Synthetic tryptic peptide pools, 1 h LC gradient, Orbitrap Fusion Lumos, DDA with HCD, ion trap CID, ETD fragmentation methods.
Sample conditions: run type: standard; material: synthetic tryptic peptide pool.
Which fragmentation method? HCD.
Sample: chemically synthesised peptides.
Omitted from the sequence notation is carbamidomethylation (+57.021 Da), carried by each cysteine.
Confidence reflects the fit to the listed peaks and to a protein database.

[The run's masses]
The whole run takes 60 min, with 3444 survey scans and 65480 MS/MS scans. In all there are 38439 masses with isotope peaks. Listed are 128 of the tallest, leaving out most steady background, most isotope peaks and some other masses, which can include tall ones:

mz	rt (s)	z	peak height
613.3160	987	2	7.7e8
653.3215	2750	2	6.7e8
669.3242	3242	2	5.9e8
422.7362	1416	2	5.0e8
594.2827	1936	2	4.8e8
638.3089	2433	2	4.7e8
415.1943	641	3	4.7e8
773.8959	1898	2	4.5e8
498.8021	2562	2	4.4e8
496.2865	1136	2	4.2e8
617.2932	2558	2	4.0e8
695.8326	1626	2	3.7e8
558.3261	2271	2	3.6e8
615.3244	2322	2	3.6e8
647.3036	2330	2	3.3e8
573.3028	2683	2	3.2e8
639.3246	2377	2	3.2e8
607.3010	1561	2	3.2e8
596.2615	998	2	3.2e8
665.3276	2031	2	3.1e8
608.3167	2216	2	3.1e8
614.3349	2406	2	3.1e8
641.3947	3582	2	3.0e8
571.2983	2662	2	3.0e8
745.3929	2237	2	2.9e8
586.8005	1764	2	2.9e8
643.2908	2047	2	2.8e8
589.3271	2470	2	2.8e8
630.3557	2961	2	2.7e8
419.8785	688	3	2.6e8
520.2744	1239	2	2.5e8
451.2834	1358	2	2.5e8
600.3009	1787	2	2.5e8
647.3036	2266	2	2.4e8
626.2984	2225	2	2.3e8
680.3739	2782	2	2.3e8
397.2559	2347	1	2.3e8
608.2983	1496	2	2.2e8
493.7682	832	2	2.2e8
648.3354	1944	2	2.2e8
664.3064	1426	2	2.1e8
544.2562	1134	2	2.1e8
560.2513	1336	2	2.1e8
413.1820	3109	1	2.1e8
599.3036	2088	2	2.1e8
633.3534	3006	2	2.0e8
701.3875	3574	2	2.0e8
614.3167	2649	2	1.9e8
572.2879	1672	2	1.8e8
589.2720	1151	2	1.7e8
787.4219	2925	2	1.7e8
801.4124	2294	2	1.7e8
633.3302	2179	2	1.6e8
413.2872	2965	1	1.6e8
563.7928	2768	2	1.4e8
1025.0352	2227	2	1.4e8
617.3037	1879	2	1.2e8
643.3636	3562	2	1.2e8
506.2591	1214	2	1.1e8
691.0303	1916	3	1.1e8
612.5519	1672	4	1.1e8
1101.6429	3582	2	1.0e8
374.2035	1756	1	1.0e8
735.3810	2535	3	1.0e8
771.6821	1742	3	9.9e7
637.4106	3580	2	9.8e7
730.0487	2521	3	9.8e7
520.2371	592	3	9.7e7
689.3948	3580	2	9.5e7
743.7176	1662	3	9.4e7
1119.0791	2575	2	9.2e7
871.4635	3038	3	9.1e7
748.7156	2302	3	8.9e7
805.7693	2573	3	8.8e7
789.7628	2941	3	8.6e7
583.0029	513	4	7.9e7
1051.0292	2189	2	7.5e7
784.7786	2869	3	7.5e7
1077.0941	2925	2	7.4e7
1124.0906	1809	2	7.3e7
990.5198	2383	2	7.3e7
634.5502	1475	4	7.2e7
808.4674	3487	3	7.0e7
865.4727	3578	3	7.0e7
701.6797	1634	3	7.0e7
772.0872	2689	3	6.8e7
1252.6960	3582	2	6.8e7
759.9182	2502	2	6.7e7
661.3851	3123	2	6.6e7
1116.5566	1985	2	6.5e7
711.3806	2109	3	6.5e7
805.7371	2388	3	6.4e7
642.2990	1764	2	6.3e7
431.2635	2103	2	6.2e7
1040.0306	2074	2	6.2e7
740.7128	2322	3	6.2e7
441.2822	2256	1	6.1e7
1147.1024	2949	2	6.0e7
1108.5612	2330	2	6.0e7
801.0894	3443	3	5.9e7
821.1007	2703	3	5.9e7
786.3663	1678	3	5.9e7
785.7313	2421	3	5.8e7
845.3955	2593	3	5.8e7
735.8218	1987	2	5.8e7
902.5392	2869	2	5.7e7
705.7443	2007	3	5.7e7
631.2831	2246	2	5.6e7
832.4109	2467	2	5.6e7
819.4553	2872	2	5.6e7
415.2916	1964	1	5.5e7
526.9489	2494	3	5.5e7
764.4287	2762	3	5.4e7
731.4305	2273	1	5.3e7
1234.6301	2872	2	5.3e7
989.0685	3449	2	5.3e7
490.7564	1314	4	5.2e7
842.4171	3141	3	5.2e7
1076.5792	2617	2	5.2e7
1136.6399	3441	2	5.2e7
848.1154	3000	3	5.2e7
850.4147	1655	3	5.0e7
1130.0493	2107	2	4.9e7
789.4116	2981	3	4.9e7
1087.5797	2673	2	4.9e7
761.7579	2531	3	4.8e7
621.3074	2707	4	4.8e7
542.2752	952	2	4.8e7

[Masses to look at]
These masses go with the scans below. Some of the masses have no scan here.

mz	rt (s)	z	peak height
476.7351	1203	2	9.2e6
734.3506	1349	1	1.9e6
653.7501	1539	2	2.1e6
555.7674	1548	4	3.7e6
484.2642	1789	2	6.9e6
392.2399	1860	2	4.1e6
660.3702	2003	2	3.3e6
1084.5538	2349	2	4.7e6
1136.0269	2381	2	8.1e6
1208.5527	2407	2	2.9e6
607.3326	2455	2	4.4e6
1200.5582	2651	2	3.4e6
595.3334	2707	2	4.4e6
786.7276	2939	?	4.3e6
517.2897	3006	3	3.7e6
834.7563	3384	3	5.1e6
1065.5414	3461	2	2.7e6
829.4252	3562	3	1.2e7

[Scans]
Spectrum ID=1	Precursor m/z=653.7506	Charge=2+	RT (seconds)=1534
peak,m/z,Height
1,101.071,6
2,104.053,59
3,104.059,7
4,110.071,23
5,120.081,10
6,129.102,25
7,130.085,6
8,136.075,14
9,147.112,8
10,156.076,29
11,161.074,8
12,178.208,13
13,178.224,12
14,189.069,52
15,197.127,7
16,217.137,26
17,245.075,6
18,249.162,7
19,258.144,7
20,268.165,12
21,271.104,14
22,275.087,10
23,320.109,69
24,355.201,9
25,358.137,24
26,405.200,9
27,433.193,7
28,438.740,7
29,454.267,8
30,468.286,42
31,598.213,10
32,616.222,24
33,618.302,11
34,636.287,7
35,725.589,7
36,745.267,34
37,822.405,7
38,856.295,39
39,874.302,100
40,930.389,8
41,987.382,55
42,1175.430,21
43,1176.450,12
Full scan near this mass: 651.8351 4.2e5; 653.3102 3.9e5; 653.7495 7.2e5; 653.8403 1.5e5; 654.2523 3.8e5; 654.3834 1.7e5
Ions assigned:
y1 +H: 156.076
y2 +D: 271.104
y3 +S: 358.137
y5 +EE: 616.222
y6 +E: 745.267
y7 +E: 874.302
y8 +I: 987.382
b2 +MG: 189.069
b3 +M: 320.109
b4 +I: 433.193
y5-H2O: 598.213
y7-H2O: 856.295
a2: 161.074
a4: 405.200
immonium M: 104.053
immonium H: 110.071
Proposed peptide: MGMIEEEESDH (almost certain, 99%)

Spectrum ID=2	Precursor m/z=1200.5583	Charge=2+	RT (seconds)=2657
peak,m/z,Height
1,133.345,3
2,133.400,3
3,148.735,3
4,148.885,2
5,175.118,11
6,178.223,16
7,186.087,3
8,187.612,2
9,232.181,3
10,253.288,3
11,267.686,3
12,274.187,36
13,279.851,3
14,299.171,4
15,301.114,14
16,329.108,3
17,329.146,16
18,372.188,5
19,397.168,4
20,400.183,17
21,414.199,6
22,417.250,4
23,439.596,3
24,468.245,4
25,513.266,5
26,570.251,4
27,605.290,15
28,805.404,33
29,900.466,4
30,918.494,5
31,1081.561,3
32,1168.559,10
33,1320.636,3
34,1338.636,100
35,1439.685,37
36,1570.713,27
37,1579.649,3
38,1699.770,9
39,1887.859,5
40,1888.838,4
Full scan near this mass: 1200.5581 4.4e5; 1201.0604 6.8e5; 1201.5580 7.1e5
Ions assigned:
y1 +R: 175.118
y2 +V: 274.187
y5 +SED: 605.290
y7 +SL: 805.404
y8 +I: 918.494
y9 +Y: 1081.561
y11 +PC: 1338.636
y12 +T: 1439.685
y13 +M: 1570.713
y14 +E: 1699.770
y16 +ST: 1887.859
b3 +VDN: 329.146
b4 +A: 400.183
b5 +L: 513.266
y3-NH3: 372.188
y11-H2O: 1320.636
internal-NA: 186.087
internal-NAL: 299.171
internal-DNA: 301.114
internal-DNAL: 414.199
y16 iso1: 1888.838
Proposed peptide: VDNALSTEMTPCYISLSEDVR (almost certain, 99%)

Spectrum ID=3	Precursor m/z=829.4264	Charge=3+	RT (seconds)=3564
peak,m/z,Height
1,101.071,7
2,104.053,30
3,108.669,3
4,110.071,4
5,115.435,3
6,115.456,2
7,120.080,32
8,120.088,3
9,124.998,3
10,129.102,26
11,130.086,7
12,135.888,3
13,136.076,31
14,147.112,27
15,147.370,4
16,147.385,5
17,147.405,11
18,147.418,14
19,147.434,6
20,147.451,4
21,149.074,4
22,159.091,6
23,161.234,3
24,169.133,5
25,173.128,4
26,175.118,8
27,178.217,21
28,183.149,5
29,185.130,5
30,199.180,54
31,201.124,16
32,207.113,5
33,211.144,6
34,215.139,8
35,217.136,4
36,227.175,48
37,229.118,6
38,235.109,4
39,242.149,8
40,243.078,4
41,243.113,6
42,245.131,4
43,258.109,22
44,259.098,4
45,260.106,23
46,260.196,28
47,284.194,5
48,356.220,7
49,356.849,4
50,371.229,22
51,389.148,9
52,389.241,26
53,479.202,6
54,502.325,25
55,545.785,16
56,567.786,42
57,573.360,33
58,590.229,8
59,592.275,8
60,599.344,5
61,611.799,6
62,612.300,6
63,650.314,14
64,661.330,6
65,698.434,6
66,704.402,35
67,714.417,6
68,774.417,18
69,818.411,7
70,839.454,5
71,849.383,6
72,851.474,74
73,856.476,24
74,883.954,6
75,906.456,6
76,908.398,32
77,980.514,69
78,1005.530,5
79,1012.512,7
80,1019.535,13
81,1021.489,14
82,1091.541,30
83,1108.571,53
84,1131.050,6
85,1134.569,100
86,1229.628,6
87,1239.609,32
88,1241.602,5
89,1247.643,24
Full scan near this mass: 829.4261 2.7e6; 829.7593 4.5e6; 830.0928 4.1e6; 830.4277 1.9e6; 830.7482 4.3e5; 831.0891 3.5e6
Ions assigned:
y1 +K: 147.112
y2 +L: 260.196
y3 +E: 389.241
y4 +L: 502.325
y5 +A: 573.360
y6 +M: 704.402
y7 +F: 851.474
y8 +E: 980.514
y9 +Q: 1108.571
y10 +M: 1239.609
b2 +IL: 227.175
b3 +E: 356.220
b8: 856.476
b9 +Y: 1019.535
b10 +D: 1134.569
b10^2: 567.786
b11 +I: 1247.643
b14^2 +MQE: 818.411
y1-H2O: 129.102
y1-NH3: 130.086
y3-H2O: 371.229
y9-NH3: 1091.541
y9-H2O^2: 545.785
y10-NH3^2: 611.799
b8-NH3: 839.454
b11-H2O: 1229.628
a2: 199.180
internal-AL: 185.130
internal-DI-CO: 201.124
internal-AY-CO: 207.113
internal-IM-CO: 217.136
internal-DI: 229.118
internal-AY: 235.109
internal-IM: 245.131
internal-QE: 258.109
internal-MQ: 260.106
internal-MQE: 389.148
internal-EFMA: 479.202
immonium Q: 101.071
immonium M: 104.053
immonium F: 120.080
immonium Y: 136.076
y10-NH3^2 iso1: 612.300
Proposed peptide: ILEEKTAAYDIMQEFMALELK (almost certain, 99%)

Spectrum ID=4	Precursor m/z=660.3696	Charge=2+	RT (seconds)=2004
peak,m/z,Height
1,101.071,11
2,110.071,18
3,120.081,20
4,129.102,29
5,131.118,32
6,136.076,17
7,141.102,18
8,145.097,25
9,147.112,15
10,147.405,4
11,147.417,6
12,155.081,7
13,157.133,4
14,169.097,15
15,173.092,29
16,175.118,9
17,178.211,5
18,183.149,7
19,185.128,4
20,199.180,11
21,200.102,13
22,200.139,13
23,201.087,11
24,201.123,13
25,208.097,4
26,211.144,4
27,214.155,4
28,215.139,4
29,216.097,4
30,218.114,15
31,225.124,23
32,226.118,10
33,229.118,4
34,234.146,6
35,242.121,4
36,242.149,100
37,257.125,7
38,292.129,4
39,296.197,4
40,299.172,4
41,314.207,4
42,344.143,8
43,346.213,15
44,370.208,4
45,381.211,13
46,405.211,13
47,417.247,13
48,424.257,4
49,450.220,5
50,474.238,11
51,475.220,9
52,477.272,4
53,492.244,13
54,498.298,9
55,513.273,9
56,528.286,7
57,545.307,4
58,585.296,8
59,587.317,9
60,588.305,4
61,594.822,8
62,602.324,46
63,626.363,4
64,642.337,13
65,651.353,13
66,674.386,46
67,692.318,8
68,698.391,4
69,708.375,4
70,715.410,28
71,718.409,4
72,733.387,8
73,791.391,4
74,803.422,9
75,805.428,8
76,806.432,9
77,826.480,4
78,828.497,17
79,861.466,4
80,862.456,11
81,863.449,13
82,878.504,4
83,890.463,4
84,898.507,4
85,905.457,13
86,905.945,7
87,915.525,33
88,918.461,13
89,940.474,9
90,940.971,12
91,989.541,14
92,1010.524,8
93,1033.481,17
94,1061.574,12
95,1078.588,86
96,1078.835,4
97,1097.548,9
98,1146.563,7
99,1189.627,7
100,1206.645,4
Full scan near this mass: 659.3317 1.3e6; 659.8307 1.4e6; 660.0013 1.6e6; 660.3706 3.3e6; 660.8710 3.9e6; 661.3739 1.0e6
Ions assigned:
y2 +QA: 218.114
y3 +K: 346.213
y4 +A: 417.247
y5 +Q: 545.307
y6 +G: 602.324
y7 +L: 715.410
y8 +L: 828.497
y9 +S: 915.525
y10 +Y: 1078.588
y11 +Q: 1206.645
b2 +IQ: 242.149
b3 +Y: 405.211
b4 +S: 492.244
b6 +LL: 718.409
y2-H2O: 200.102
y2-NH3: 201.087
y5-NH3: 528.286
y6-NH3: 585.296
y7-NH3: 698.391
y9-NH3: 898.507
y10-NH3: 1061.574
y11-NH3: 1189.627
y11-H2O^2: 594.822
b2-NH3: 225.124
b4-H2O: 474.238
b4-NH3: 475.220
b5-H2O: 587.317
b5-NH3: 588.305
a2: 214.155
parent-H2O^2: 651.353
internal-AK: 200.139
internal-SL: 201.123
internal-GQA: 257.125
internal-QY: 292.129
internal-SLL-H2O: 296.197
internal-LGQ: 299.172
internal-SLL: 314.207
internal-LGQA: 370.208
internal-YSLL: 477.272
immonium Q: 101.071
immonium Y: 136.076
Proposed peptide: IQYSLLGQAKQA (almost certain, 99%)

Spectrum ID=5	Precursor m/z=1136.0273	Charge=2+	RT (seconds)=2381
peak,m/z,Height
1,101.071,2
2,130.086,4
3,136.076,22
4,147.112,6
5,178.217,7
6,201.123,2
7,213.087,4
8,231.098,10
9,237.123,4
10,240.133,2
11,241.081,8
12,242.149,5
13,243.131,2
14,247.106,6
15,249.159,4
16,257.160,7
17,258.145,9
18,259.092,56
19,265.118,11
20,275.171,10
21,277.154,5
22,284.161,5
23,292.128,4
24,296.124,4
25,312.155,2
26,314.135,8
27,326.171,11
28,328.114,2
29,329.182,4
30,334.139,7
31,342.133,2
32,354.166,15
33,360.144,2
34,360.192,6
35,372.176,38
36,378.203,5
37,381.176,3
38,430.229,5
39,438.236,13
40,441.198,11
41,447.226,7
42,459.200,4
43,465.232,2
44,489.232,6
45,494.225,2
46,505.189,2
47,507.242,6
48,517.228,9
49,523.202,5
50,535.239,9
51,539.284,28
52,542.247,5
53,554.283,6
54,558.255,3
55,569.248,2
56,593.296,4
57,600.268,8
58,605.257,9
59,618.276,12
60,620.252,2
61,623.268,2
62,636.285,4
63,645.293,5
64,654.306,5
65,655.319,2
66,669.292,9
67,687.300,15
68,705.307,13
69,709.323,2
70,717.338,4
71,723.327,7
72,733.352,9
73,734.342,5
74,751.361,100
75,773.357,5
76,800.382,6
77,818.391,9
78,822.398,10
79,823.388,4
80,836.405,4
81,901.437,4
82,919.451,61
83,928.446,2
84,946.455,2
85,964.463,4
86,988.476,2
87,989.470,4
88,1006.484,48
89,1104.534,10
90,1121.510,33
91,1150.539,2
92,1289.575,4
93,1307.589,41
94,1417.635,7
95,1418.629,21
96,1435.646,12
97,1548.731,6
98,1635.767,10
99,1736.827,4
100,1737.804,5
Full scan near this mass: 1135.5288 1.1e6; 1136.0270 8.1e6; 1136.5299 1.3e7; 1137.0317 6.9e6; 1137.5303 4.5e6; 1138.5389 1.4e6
Ions assigned:
y1 +K: 147.112
y2 +Q: 275.171
y3 +Y: 438.236
y4 +T: 539.284
y5 +D: 654.306
y6 +P: 751.361
y7 +A: 822.398
y8 +P: 919.451
y9 +S: 1006.484
y10 +D: 1121.510
y11 +W: 1307.589
y12 +Q: 1435.646
y13 +L: 1548.731
y14 +S: 1635.767
y14^2: 818.391
y15 +T: 1736.827
b2 +EE: 259.092
b3 +I: 372.176
b4 +Y: 535.239
b5 +T: 636.285
b7 +SL: 836.405
b8 +Q: 964.463
b9 +W: 1150.539
y1-NH3: 130.086
y2-H2O: 257.160
y2-NH3: 258.145
y6-H2O: 733.352
y6-NH3: 734.342
y8-H2O: 901.437
y9-H2O: 988.476
y11-H2O: 1289.575
y11-H2O^2: 645.293
y12-H2O: 1417.635
y12-NH3: 1418.629
y12-H2O^2: 709.323
b2-H2O: 241.081
b3-H2O: 354.166
b4-H2O: 517.228
b5-H2O: 618.276
b6-H2O: 705.307
b8-H2O: 946.455
a2: 231.098
a4: 507.242
internal-SL: 201.123
internal-PD: 213.087
internal-YT-CO: 237.123
internal-LQ: 242.149
internal-EI: 243.131
internal-YT-H2O: 247.106
internal-IY-CO: 249.159
internal-YT: 265.118
internal-IY: 277.154
internal-YQ: 292.128
internal-PDT-H2O: 296.124
internal-PDT: 314.135
internal-SLQ: 329.182
internal-IYT-H2O: 360.192
internal-IYT: 378.203
internal-PAPD: 381.176
internal-TSLQ: 430.229
internal-IYTS: 465.232
internal-PDTYQ: 605.257
immonium Q: 101.071
immonium Y: 136.076
y5 iso1: 655.319
y7 iso1: 823.388
y15 iso1: 1737.804
Proposed peptide: EEIYTSLQWDSPAPDTYQK (almost certain, 99%)

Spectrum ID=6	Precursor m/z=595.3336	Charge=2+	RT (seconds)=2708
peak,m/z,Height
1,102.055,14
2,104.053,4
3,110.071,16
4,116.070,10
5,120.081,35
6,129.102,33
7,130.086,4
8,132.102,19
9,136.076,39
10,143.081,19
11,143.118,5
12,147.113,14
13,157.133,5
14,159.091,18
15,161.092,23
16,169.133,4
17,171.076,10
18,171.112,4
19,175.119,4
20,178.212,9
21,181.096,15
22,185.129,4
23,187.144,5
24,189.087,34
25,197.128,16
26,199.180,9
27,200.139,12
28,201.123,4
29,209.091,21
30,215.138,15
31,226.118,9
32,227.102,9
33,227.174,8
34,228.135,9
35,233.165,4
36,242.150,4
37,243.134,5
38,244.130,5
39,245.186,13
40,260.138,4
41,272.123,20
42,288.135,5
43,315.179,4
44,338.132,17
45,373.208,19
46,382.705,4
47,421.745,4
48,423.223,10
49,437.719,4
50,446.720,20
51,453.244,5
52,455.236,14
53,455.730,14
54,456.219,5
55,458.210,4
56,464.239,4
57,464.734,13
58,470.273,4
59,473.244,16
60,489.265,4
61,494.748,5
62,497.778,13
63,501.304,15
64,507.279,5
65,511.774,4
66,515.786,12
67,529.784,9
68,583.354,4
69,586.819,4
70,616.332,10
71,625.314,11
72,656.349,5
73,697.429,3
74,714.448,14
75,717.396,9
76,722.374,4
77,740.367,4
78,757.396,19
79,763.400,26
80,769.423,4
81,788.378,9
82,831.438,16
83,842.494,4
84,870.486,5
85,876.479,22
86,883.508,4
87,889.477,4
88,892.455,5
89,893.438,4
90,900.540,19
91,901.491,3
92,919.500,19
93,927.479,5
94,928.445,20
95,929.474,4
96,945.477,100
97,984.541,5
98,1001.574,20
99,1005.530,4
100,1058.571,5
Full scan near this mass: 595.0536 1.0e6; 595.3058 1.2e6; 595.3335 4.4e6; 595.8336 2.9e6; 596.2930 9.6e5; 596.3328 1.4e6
Ions assigned:
y1 +L: 132.102
y2 +L: 245.186
y6: 714.448
y7 +W: 900.540
y8 +T: 1001.574
b2 +ST: 189.087
b6: 717.396
b7 +N: 831.438
b8 +N: 945.477
b8^2: 473.244
b9 +L: 1058.571
b9^2: 529.784
y2-H2O: 227.174
y6-NH3: 697.429
y7-NH3: 883.508
y8-NH3: 984.541
b2-H2O: 171.076
b3-H2O: 272.123
b4-H2O: 458.210
b8-H2O: 927.479
b8-NH3: 928.445
b8-H2O^2: 464.239
b8-NH3^2: 464.734
a2: 161.092
parent-NH3^2: 586.819
internal-KLNN: 470.273
immonium W: 159.091
Proposed peptide: STTWKLNNLL (almost certain, 99%)

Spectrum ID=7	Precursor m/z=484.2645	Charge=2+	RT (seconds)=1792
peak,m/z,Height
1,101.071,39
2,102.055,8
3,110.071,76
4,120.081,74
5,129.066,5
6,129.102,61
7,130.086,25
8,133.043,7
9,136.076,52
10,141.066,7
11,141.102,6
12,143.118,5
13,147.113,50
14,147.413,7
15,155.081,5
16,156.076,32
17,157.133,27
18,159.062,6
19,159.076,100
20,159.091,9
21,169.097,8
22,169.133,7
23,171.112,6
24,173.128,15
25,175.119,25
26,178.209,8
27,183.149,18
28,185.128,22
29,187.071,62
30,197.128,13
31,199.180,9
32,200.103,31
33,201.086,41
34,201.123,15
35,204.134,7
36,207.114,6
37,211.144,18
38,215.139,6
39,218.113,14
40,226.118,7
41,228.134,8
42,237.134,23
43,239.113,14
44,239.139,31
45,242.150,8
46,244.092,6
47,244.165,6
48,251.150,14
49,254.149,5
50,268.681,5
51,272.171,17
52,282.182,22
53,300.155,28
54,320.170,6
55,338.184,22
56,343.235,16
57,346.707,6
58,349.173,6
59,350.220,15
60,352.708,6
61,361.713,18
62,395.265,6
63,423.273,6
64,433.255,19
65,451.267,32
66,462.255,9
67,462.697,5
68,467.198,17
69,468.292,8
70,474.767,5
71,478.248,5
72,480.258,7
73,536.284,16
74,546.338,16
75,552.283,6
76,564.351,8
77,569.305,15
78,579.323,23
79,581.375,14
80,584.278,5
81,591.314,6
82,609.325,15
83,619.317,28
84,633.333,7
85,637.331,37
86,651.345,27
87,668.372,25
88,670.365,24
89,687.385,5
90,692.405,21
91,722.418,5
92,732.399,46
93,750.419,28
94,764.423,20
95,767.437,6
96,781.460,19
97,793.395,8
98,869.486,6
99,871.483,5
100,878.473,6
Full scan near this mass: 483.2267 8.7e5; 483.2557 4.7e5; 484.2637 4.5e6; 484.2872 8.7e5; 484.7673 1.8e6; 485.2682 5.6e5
Ions assigned:
y2 +QA: 218.113
y5 +HTL: 569.305
y6 +V: 668.372
y7 +I: 781.460
b2 +DA: 187.071
b3 +I: 300.155
b5 +VH: 536.284
b6 +T: 637.331
b7 +L: 750.419
b8 +Q: 878.473
y2-H2O: 200.103
y2-NH3: 201.086
y5-NH3: 552.283
y6-NH3: 651.345
y7-NH3: 764.423
b6-H2O: 619.317
b7-H2O: 732.399
a2: 159.076
a7: 722.418
internal-VHT-H2O: 320.170
internal-VHT: 338.184
internal-IVH: 350.220
internal-IVHT: 451.267
internal-HTLQ: 480.258
immonium Q: 101.071
immonium H: 110.071
Proposed peptide: DAIVHTLQA (almost certain, 99%)

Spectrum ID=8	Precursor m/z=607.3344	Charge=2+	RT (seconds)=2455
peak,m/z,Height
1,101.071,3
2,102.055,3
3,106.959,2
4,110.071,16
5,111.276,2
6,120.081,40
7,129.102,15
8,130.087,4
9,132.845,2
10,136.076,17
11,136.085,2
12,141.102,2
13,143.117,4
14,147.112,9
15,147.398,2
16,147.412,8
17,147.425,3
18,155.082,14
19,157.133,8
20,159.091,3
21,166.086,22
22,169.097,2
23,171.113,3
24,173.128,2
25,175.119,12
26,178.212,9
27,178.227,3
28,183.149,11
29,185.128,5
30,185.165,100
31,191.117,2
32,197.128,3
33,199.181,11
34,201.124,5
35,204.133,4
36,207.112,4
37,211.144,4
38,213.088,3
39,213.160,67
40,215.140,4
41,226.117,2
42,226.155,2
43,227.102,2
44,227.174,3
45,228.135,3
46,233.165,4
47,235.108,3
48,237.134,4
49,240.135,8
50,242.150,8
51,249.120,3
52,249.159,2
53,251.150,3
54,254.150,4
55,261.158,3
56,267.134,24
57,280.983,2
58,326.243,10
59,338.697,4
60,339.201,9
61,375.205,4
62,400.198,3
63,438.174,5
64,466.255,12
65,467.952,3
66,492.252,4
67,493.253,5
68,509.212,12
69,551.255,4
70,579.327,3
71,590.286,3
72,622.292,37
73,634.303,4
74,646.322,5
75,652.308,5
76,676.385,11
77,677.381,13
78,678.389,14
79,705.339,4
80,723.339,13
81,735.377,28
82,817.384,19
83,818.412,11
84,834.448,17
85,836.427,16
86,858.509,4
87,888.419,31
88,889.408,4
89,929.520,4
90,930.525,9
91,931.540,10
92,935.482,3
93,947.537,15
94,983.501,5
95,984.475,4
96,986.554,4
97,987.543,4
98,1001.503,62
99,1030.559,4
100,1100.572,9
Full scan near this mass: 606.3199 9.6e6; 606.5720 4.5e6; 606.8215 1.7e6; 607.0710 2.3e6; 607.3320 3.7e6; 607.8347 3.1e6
Ions assigned:
y1 +F: 166.086
y2 +T: 267.134
y5 +HEL: 646.322
y7 +GN: 817.384
y8 +A: 888.419
y9 +I: 1001.503
y10 +V: 1100.572
b2 +IV: 213.160
b3 +I: 326.243
b8: 834.448
b9 +L: 947.537
y2-H2O: 249.120
y9-H2O: 983.501
y9-NH3: 984.475
y9-H2O^2: 492.252
b9-H2O: 929.520
b10-H2O: 1030.559
a2: 185.165
internal-IA-CO: 157.133
internal-IA: 185.128
internal-LT-H2O: 197.128
internal-LT: 215.140
internal-IAG: 242.150
internal-GNHE: 438.174
immonium E: 102.055
immonium H: 110.071
immonium F: 120.081
y8 iso1: 889.408
Proposed peptide: IVIAGNHELTF (almost certain, 99%)

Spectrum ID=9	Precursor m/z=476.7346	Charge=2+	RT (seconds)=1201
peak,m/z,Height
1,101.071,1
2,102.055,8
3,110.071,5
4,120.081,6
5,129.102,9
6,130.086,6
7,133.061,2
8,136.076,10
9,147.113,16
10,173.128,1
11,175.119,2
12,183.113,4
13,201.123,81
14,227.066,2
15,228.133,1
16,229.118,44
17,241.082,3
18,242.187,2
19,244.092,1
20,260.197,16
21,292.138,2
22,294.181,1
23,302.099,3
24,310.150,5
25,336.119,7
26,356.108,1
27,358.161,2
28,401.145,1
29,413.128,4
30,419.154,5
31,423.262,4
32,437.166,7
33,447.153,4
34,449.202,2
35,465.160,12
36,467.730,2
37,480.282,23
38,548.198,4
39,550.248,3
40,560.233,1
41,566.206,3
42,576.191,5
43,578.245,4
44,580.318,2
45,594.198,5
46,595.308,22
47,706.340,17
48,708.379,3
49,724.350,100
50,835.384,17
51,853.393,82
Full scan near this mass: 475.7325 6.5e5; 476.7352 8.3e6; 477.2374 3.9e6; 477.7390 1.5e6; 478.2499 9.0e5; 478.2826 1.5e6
Ions assigned:
y1 +K: 147.113
y2 +I: 260.197
y3 +Y: 423.262
y4 +G: 480.282
y5 +D: 595.308
y6 +E: 724.350
y7 +E: 853.393
b2 +VE: 229.118
b3 +E: 358.161
y1-H2O: 129.102
y1-NH3: 130.086
y2-H2O: 242.187
y6-H2O: 706.340
y7-H2O: 835.384
a2: 201.123
parent-H2O^2: 467.730
internal-EDG: 302.099
internal-DGY: 336.119
internal-DGYI: 449.202
internal-EDGY: 465.160
immonium E: 102.055
immonium Y: 136.076
Proposed peptide: VEEDGYIK (almost certain, 99%)

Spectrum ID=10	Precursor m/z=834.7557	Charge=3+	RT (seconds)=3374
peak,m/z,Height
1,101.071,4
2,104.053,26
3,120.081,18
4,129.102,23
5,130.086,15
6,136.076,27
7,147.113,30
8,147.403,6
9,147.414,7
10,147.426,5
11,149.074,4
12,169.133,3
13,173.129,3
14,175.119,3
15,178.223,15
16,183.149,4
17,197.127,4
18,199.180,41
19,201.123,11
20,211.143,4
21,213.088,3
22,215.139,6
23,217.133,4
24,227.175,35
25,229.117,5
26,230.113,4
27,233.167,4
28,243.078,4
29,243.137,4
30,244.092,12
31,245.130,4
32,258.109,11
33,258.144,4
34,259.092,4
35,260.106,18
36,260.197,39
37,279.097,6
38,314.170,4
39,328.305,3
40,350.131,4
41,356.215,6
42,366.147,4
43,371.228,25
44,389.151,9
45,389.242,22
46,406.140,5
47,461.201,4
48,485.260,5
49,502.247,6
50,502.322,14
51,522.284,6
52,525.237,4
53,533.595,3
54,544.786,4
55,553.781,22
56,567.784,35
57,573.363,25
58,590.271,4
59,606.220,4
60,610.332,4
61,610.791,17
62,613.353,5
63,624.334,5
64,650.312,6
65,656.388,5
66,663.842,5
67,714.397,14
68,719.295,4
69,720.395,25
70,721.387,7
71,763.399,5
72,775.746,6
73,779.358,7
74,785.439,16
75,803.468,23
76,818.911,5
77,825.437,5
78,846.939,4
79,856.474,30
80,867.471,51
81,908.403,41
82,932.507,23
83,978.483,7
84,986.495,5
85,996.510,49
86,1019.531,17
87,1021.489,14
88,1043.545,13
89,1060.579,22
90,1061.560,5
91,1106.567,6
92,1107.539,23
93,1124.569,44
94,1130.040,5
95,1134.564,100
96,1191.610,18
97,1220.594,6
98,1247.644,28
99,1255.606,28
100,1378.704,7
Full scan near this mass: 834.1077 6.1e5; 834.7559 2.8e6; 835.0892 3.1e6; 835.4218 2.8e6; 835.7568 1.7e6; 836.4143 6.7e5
Relative to scan 3, this peptide measures about 15.99 Da heavier. The peaks in common include that scan's b10, b10^2, b11, y1, y2, y3, y4 and y5. Shifted by that mass: that scan's y6 to 720.395, y7 to 867.471, y8 to 996.510, y9 to 1124.569, y10 to 1255.606.
Ions assigned:
y1 +K: 147.113
y2 +L: 260.197
y3 +E: 389.242
y4 +L: 502.322
y5 +A: 573.363
y6 +M(+15.99): 720.395
y7 +F: 867.471
y8 +E: 996.510
y9 +Q: 1124.569
y10 +M: 1255.606
b2 +IL: 227.175
b3 +E: 356.215
b4 +E: 485.260
b5 +K: 613.353
b6 +T: 714.397
b7 +A: 785.439
b8 +A: 856.474
b9 +Y: 1019.531
b10 +D: 1134.564
b10^2: 567.784
b11 +I: 1247.644
b11^2: 624.334
b12 +M: 1378.704
y1-H2O: 129.102
y1-NH3: 130.086
y3-H2O: 371.228
y6-CH4SO: 656.388
y7-CH4SO: 803.468
y8-CH4SO: 932.507
y8-H2O: 978.483
y9-CH4SO: 1060.579
y9-H2O: 1106.567
y9-NH3: 1107.539
y9-H2O^2: 553.781
y10-CH4SO: 1191.610
y19-NH3^2: 1130.040
a2: 199.180
internal-DI-CO: 201.123
internal-LE-CO: 215.139
internal-IM-CO: 217.133
internal-DI: 229.117
internal-QE-CO: 230.113
internal-LE: 243.137
internal-IM: 245.130
internal-QE: 258.109
internal-EK: 258.144
internal-EE: 259.092
internal-MQ: 260.106
internal-YD: 279.097
internal-ALE: 314.170
internal-AYD: 350.131
internal-FM(+15.99)A: 366.147
internal-MQE: 389.151
internal-M(+15.99)ALE: 461.201
immonium Q: 101.071
immonium M: 104.053
immonium F: 120.081
immonium Y: 136.076
y6 iso1: 721.387
Proposed peptide: ILEEKTAAYDIMQEFM(+15.99)ALELK (almost certain, 99%)

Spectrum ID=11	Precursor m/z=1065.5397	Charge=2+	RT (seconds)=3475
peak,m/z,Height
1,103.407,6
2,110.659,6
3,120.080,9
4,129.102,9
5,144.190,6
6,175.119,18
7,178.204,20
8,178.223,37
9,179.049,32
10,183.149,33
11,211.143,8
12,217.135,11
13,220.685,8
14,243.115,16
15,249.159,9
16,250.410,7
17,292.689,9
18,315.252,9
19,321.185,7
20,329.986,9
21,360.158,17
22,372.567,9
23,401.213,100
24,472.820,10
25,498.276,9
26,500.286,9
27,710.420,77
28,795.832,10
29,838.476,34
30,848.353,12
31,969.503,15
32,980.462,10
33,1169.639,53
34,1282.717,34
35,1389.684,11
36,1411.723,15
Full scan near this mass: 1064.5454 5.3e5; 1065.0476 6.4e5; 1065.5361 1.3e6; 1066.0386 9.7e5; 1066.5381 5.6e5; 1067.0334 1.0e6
Ions assigned:
y1 +R: 175.119
y3 +PE: 401.213
y4 +V: 500.286
y6 +PL: 710.420
y7 +Q: 838.476
y10 +SLM: 1169.639
y11 +L: 1282.717
b3 +LMD: 360.158
b7: 848.353
a2: 217.135
internal-PL-CO: 183.149
internal-PL: 211.143
Proposed peptide: LMDLDMELSLMQPLVPER (almost certain, 99%)

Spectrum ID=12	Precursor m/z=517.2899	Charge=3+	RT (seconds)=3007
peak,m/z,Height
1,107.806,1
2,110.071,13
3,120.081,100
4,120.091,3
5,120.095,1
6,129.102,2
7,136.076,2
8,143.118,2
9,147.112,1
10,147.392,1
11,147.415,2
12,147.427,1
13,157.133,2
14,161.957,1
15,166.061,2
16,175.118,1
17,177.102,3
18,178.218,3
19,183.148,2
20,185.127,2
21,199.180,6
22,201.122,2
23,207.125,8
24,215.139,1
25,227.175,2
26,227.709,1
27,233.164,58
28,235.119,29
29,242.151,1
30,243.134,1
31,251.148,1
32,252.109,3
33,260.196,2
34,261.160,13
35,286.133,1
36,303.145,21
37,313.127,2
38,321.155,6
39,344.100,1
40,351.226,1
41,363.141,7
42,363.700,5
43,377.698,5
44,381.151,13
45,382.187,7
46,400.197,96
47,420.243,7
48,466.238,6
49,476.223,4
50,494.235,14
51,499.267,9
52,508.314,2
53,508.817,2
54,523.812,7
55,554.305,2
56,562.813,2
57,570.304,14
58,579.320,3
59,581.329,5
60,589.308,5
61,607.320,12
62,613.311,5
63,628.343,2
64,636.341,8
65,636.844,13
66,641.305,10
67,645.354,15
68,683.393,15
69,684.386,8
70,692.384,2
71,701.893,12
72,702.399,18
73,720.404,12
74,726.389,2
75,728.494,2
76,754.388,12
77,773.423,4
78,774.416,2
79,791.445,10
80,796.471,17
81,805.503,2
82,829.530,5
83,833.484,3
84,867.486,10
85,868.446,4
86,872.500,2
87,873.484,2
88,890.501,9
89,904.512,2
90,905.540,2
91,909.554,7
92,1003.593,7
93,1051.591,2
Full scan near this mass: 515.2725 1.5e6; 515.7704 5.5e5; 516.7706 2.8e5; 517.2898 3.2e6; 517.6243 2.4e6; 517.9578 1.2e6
Ions assigned:
y2 +HF: 303.145
y3 +P: 400.197
y4 +V: 499.267
y5 +A: 570.304
y6 +L: 683.393
y7 +L: 796.471
y8 +L: 909.554
y9^2 +H: 523.812
y11^2 +EN: 645.354
y12^2 +L: 701.893
b2 +FL: 261.160
b5 +ENH: 641.305
b5^2: 321.155
b6 +L: 754.388
b6^2: 377.698
b9 +LLA: 1051.591
y3-H2O: 382.187
y11-NH3^2: 636.844
a2: 233.164
a5: 613.311
a6: 726.389
internal-LA-CO: 157.133
internal-LA: 185.127
internal-LL-CO: 199.180
internal-PH-CO: 207.125
internal-LE-CO: 215.139
internal-LL: 227.175
internal-PH: 235.119
internal-LE: 243.134
internal-HL: 251.148
internal-NH: 252.109
internal-ENH-H2O: 363.141
internal-ENH: 381.151
internal-LENH: 494.235
immonium H: 110.071
immonium F: 120.081
y6 iso1: 684.386
y12^2 iso1: 702.399
Proposed peptide: FLENHLLLAVPHF (almost certain, 99%)

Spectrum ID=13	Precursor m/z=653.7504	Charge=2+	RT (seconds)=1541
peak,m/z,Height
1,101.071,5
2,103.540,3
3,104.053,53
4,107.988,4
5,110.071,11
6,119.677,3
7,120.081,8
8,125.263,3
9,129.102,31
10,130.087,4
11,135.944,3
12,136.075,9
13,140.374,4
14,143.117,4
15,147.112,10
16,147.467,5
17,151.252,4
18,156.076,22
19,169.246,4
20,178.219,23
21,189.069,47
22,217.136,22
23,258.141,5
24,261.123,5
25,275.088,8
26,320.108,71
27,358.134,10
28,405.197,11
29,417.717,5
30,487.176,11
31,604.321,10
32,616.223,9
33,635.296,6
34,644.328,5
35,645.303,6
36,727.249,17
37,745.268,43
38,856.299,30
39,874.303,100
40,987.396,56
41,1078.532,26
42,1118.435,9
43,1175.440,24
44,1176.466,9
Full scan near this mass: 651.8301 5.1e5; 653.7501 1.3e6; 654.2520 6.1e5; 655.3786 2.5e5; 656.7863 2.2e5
The same precursor as scan 1 and at about the same time. The peaks in common include that scan's b2, b3, y1, y3, y5, y6, y7 and y8.
Ions assigned:
y1 +H: 156.076
y3 +SD: 358.134
y4 +E: 487.176
y5 +E: 616.223
y6 +E: 745.268
y7 +E: 874.303
y8 +I: 987.396
y9 +M: 1118.435
y10 +G: 1175.440
b2 +MG: 189.069
b3 +M: 320.108
y6-H2O: 727.249
y7-H2O: 856.299
immonium M: 104.053
immonium H: 110.071
Proposed peptide: MGMIEEEESDH (almost certain, 99%)

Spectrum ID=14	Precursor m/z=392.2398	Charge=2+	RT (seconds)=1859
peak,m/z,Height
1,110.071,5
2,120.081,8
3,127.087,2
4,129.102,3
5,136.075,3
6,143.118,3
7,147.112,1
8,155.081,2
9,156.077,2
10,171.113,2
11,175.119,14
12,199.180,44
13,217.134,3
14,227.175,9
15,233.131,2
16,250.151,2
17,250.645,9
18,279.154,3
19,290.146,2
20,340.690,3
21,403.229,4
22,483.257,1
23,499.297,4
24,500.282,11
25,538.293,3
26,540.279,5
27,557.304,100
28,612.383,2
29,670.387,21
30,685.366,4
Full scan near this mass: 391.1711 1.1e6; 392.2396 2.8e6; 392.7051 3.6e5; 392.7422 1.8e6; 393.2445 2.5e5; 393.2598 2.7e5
Ions assigned:
y1 +R: 175.119
y2 +D: 290.146
y3 +L: 403.229
y4 +P: 500.282
y4^2: 250.645
y5 +G: 557.304
y5^2: 279.154
y6 +L: 670.387
b2 +LL: 227.175
y4-NH3: 483.257
y5-NH3: 540.279
a2: 199.180
internal-GP-CO: 127.087
internal-LG-CO: 143.118
internal-GP: 155.081
internal-LG: 171.113
Proposed peptide: LLGPLDR (almost certain, 98%)

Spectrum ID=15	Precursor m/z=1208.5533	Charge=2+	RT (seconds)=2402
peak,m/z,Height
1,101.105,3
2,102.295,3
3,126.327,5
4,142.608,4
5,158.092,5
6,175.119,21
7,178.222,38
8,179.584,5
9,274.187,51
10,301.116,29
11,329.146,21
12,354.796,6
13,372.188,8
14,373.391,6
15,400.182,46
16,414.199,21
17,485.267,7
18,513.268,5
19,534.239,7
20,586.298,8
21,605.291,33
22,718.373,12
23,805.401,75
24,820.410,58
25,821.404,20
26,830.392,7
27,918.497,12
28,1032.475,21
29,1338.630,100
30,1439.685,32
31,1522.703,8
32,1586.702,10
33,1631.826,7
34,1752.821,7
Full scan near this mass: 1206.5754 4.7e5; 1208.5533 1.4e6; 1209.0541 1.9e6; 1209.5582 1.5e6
Relative to scan 2, this peptide measures about 15.99 Da heavier. Shared peaks include scan 2's b5, y1, y2, y5, y7, y8, y11 and y12. Shifted by that mass: that scan's y13 to 1586.702.
Ions assigned:
y1 +R: 175.119
y2 +V: 274.187
y5 +SED: 605.291
y6 +L: 718.373
y7 +S: 805.401
y8 +I: 918.497
y11 +PCY: 1338.630
y12 +T: 1439.685
y13 +M(+15.99): 1586.702
b3 +VDN: 329.146
b4 +A: 400.182
b5 +L: 513.268
b8 +STE: 830.392
y1-NH3: 158.092
y3-NH3: 372.188
y13-CH4SO: 1522.703
y15-CH4SO: 1752.821
a5: 485.267
internal-DNA: 301.116
internal-DNAL: 414.199
internal-PCYI: 534.239
Proposed peptide: VDNALSTEM(+15.99)TPCYISLSEDVR (almost certain, 99%)

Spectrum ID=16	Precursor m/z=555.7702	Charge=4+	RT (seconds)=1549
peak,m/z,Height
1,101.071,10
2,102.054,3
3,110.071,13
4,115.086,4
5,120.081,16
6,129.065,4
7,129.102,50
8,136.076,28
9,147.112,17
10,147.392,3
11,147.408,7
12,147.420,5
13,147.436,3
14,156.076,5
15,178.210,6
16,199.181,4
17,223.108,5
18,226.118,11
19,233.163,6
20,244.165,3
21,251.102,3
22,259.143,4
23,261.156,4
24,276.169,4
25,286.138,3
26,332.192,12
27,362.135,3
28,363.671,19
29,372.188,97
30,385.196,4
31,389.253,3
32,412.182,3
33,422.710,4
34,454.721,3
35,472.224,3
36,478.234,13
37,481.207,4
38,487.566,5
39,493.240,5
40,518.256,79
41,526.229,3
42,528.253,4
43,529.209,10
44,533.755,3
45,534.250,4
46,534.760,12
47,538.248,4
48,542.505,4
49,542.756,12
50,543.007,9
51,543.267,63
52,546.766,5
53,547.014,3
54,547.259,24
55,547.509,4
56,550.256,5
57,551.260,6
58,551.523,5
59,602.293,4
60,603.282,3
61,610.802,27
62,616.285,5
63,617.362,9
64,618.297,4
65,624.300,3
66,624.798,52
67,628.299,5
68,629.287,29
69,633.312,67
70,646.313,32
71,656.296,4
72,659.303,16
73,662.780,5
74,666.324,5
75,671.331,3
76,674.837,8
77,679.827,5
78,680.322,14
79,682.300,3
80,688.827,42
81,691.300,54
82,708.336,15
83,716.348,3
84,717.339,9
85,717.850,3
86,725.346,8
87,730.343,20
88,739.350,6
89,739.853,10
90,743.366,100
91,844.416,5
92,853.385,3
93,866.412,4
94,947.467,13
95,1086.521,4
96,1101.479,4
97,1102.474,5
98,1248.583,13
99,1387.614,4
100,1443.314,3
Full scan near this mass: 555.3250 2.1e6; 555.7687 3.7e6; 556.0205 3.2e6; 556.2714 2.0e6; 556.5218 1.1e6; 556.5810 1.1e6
Ions assigned:
y1 +K: 147.112
y3 +NA: 332.192
y5 +GE: 518.256
y6 +Q: 646.313
y7 +P: 743.366
y7^2: 372.188
y8 +T: 844.416
y8^2: 422.710
b2 +KF: 276.169
b3 +I: 389.253
b5 +ID: 617.362
b9^2: 543.267
b10 +Y: 1248.583
b10^2: 624.798
b11^2 +Q: 688.827
b12^2 +T: 739.350
b12^3: 493.240
y1-H2O: 129.102
y6-H2O: 628.299
y6-NH3: 629.287
y7-NH3^2: 363.671
b2-NH3: 259.143
b10-NH3^2: 616.285
b11-H2O^2: 679.827
b11-NH3^2: 680.322
b12-H2O^2: 730.343
parent-H2O^4: 551.260
internal-PQ: 226.118
internal-FI-CO: 233.163
internal-FI: 261.156
internal-PQGE: 412.182
internal-IDDH: 481.207
internal-PQGEN: 526.229
immonium Q: 101.071
immonium E: 102.054
immonium H: 110.071
immonium F: 120.081
immonium Y: 136.076
b12^2 iso1: 739.853
Proposed peptide: KFIIDDHTDYQTPQGENAK (almost certain, 99%)

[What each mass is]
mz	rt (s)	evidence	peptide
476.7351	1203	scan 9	VEEDGYIK
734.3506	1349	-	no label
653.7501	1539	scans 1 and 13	MGMIEEEESDH
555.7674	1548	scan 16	KFIIDDHTDYQTPQGENAK
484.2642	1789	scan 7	DAIVHTLQA
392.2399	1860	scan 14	LLGPLDR
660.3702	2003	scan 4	IQYSLLGQAKQA
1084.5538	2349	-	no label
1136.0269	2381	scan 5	EEIYTSLQWDSPAPDTYQK
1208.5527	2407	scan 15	VDNALSTEM(+15.99)TPCYISLSEDVR
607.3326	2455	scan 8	IVIAGNHELTF
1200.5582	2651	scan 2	VDNALSTEMTPCYISLSEDVR
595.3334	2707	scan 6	STTWKLNNLL
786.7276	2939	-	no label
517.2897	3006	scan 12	FLENHLLLAVPHF
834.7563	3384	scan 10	ILEEKTAAYDIMQEFM(+15.99)ALELK
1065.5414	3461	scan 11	LMDLDMELSLMQPLVPER
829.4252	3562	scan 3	ILEEKTAAYDIMQEFMALELK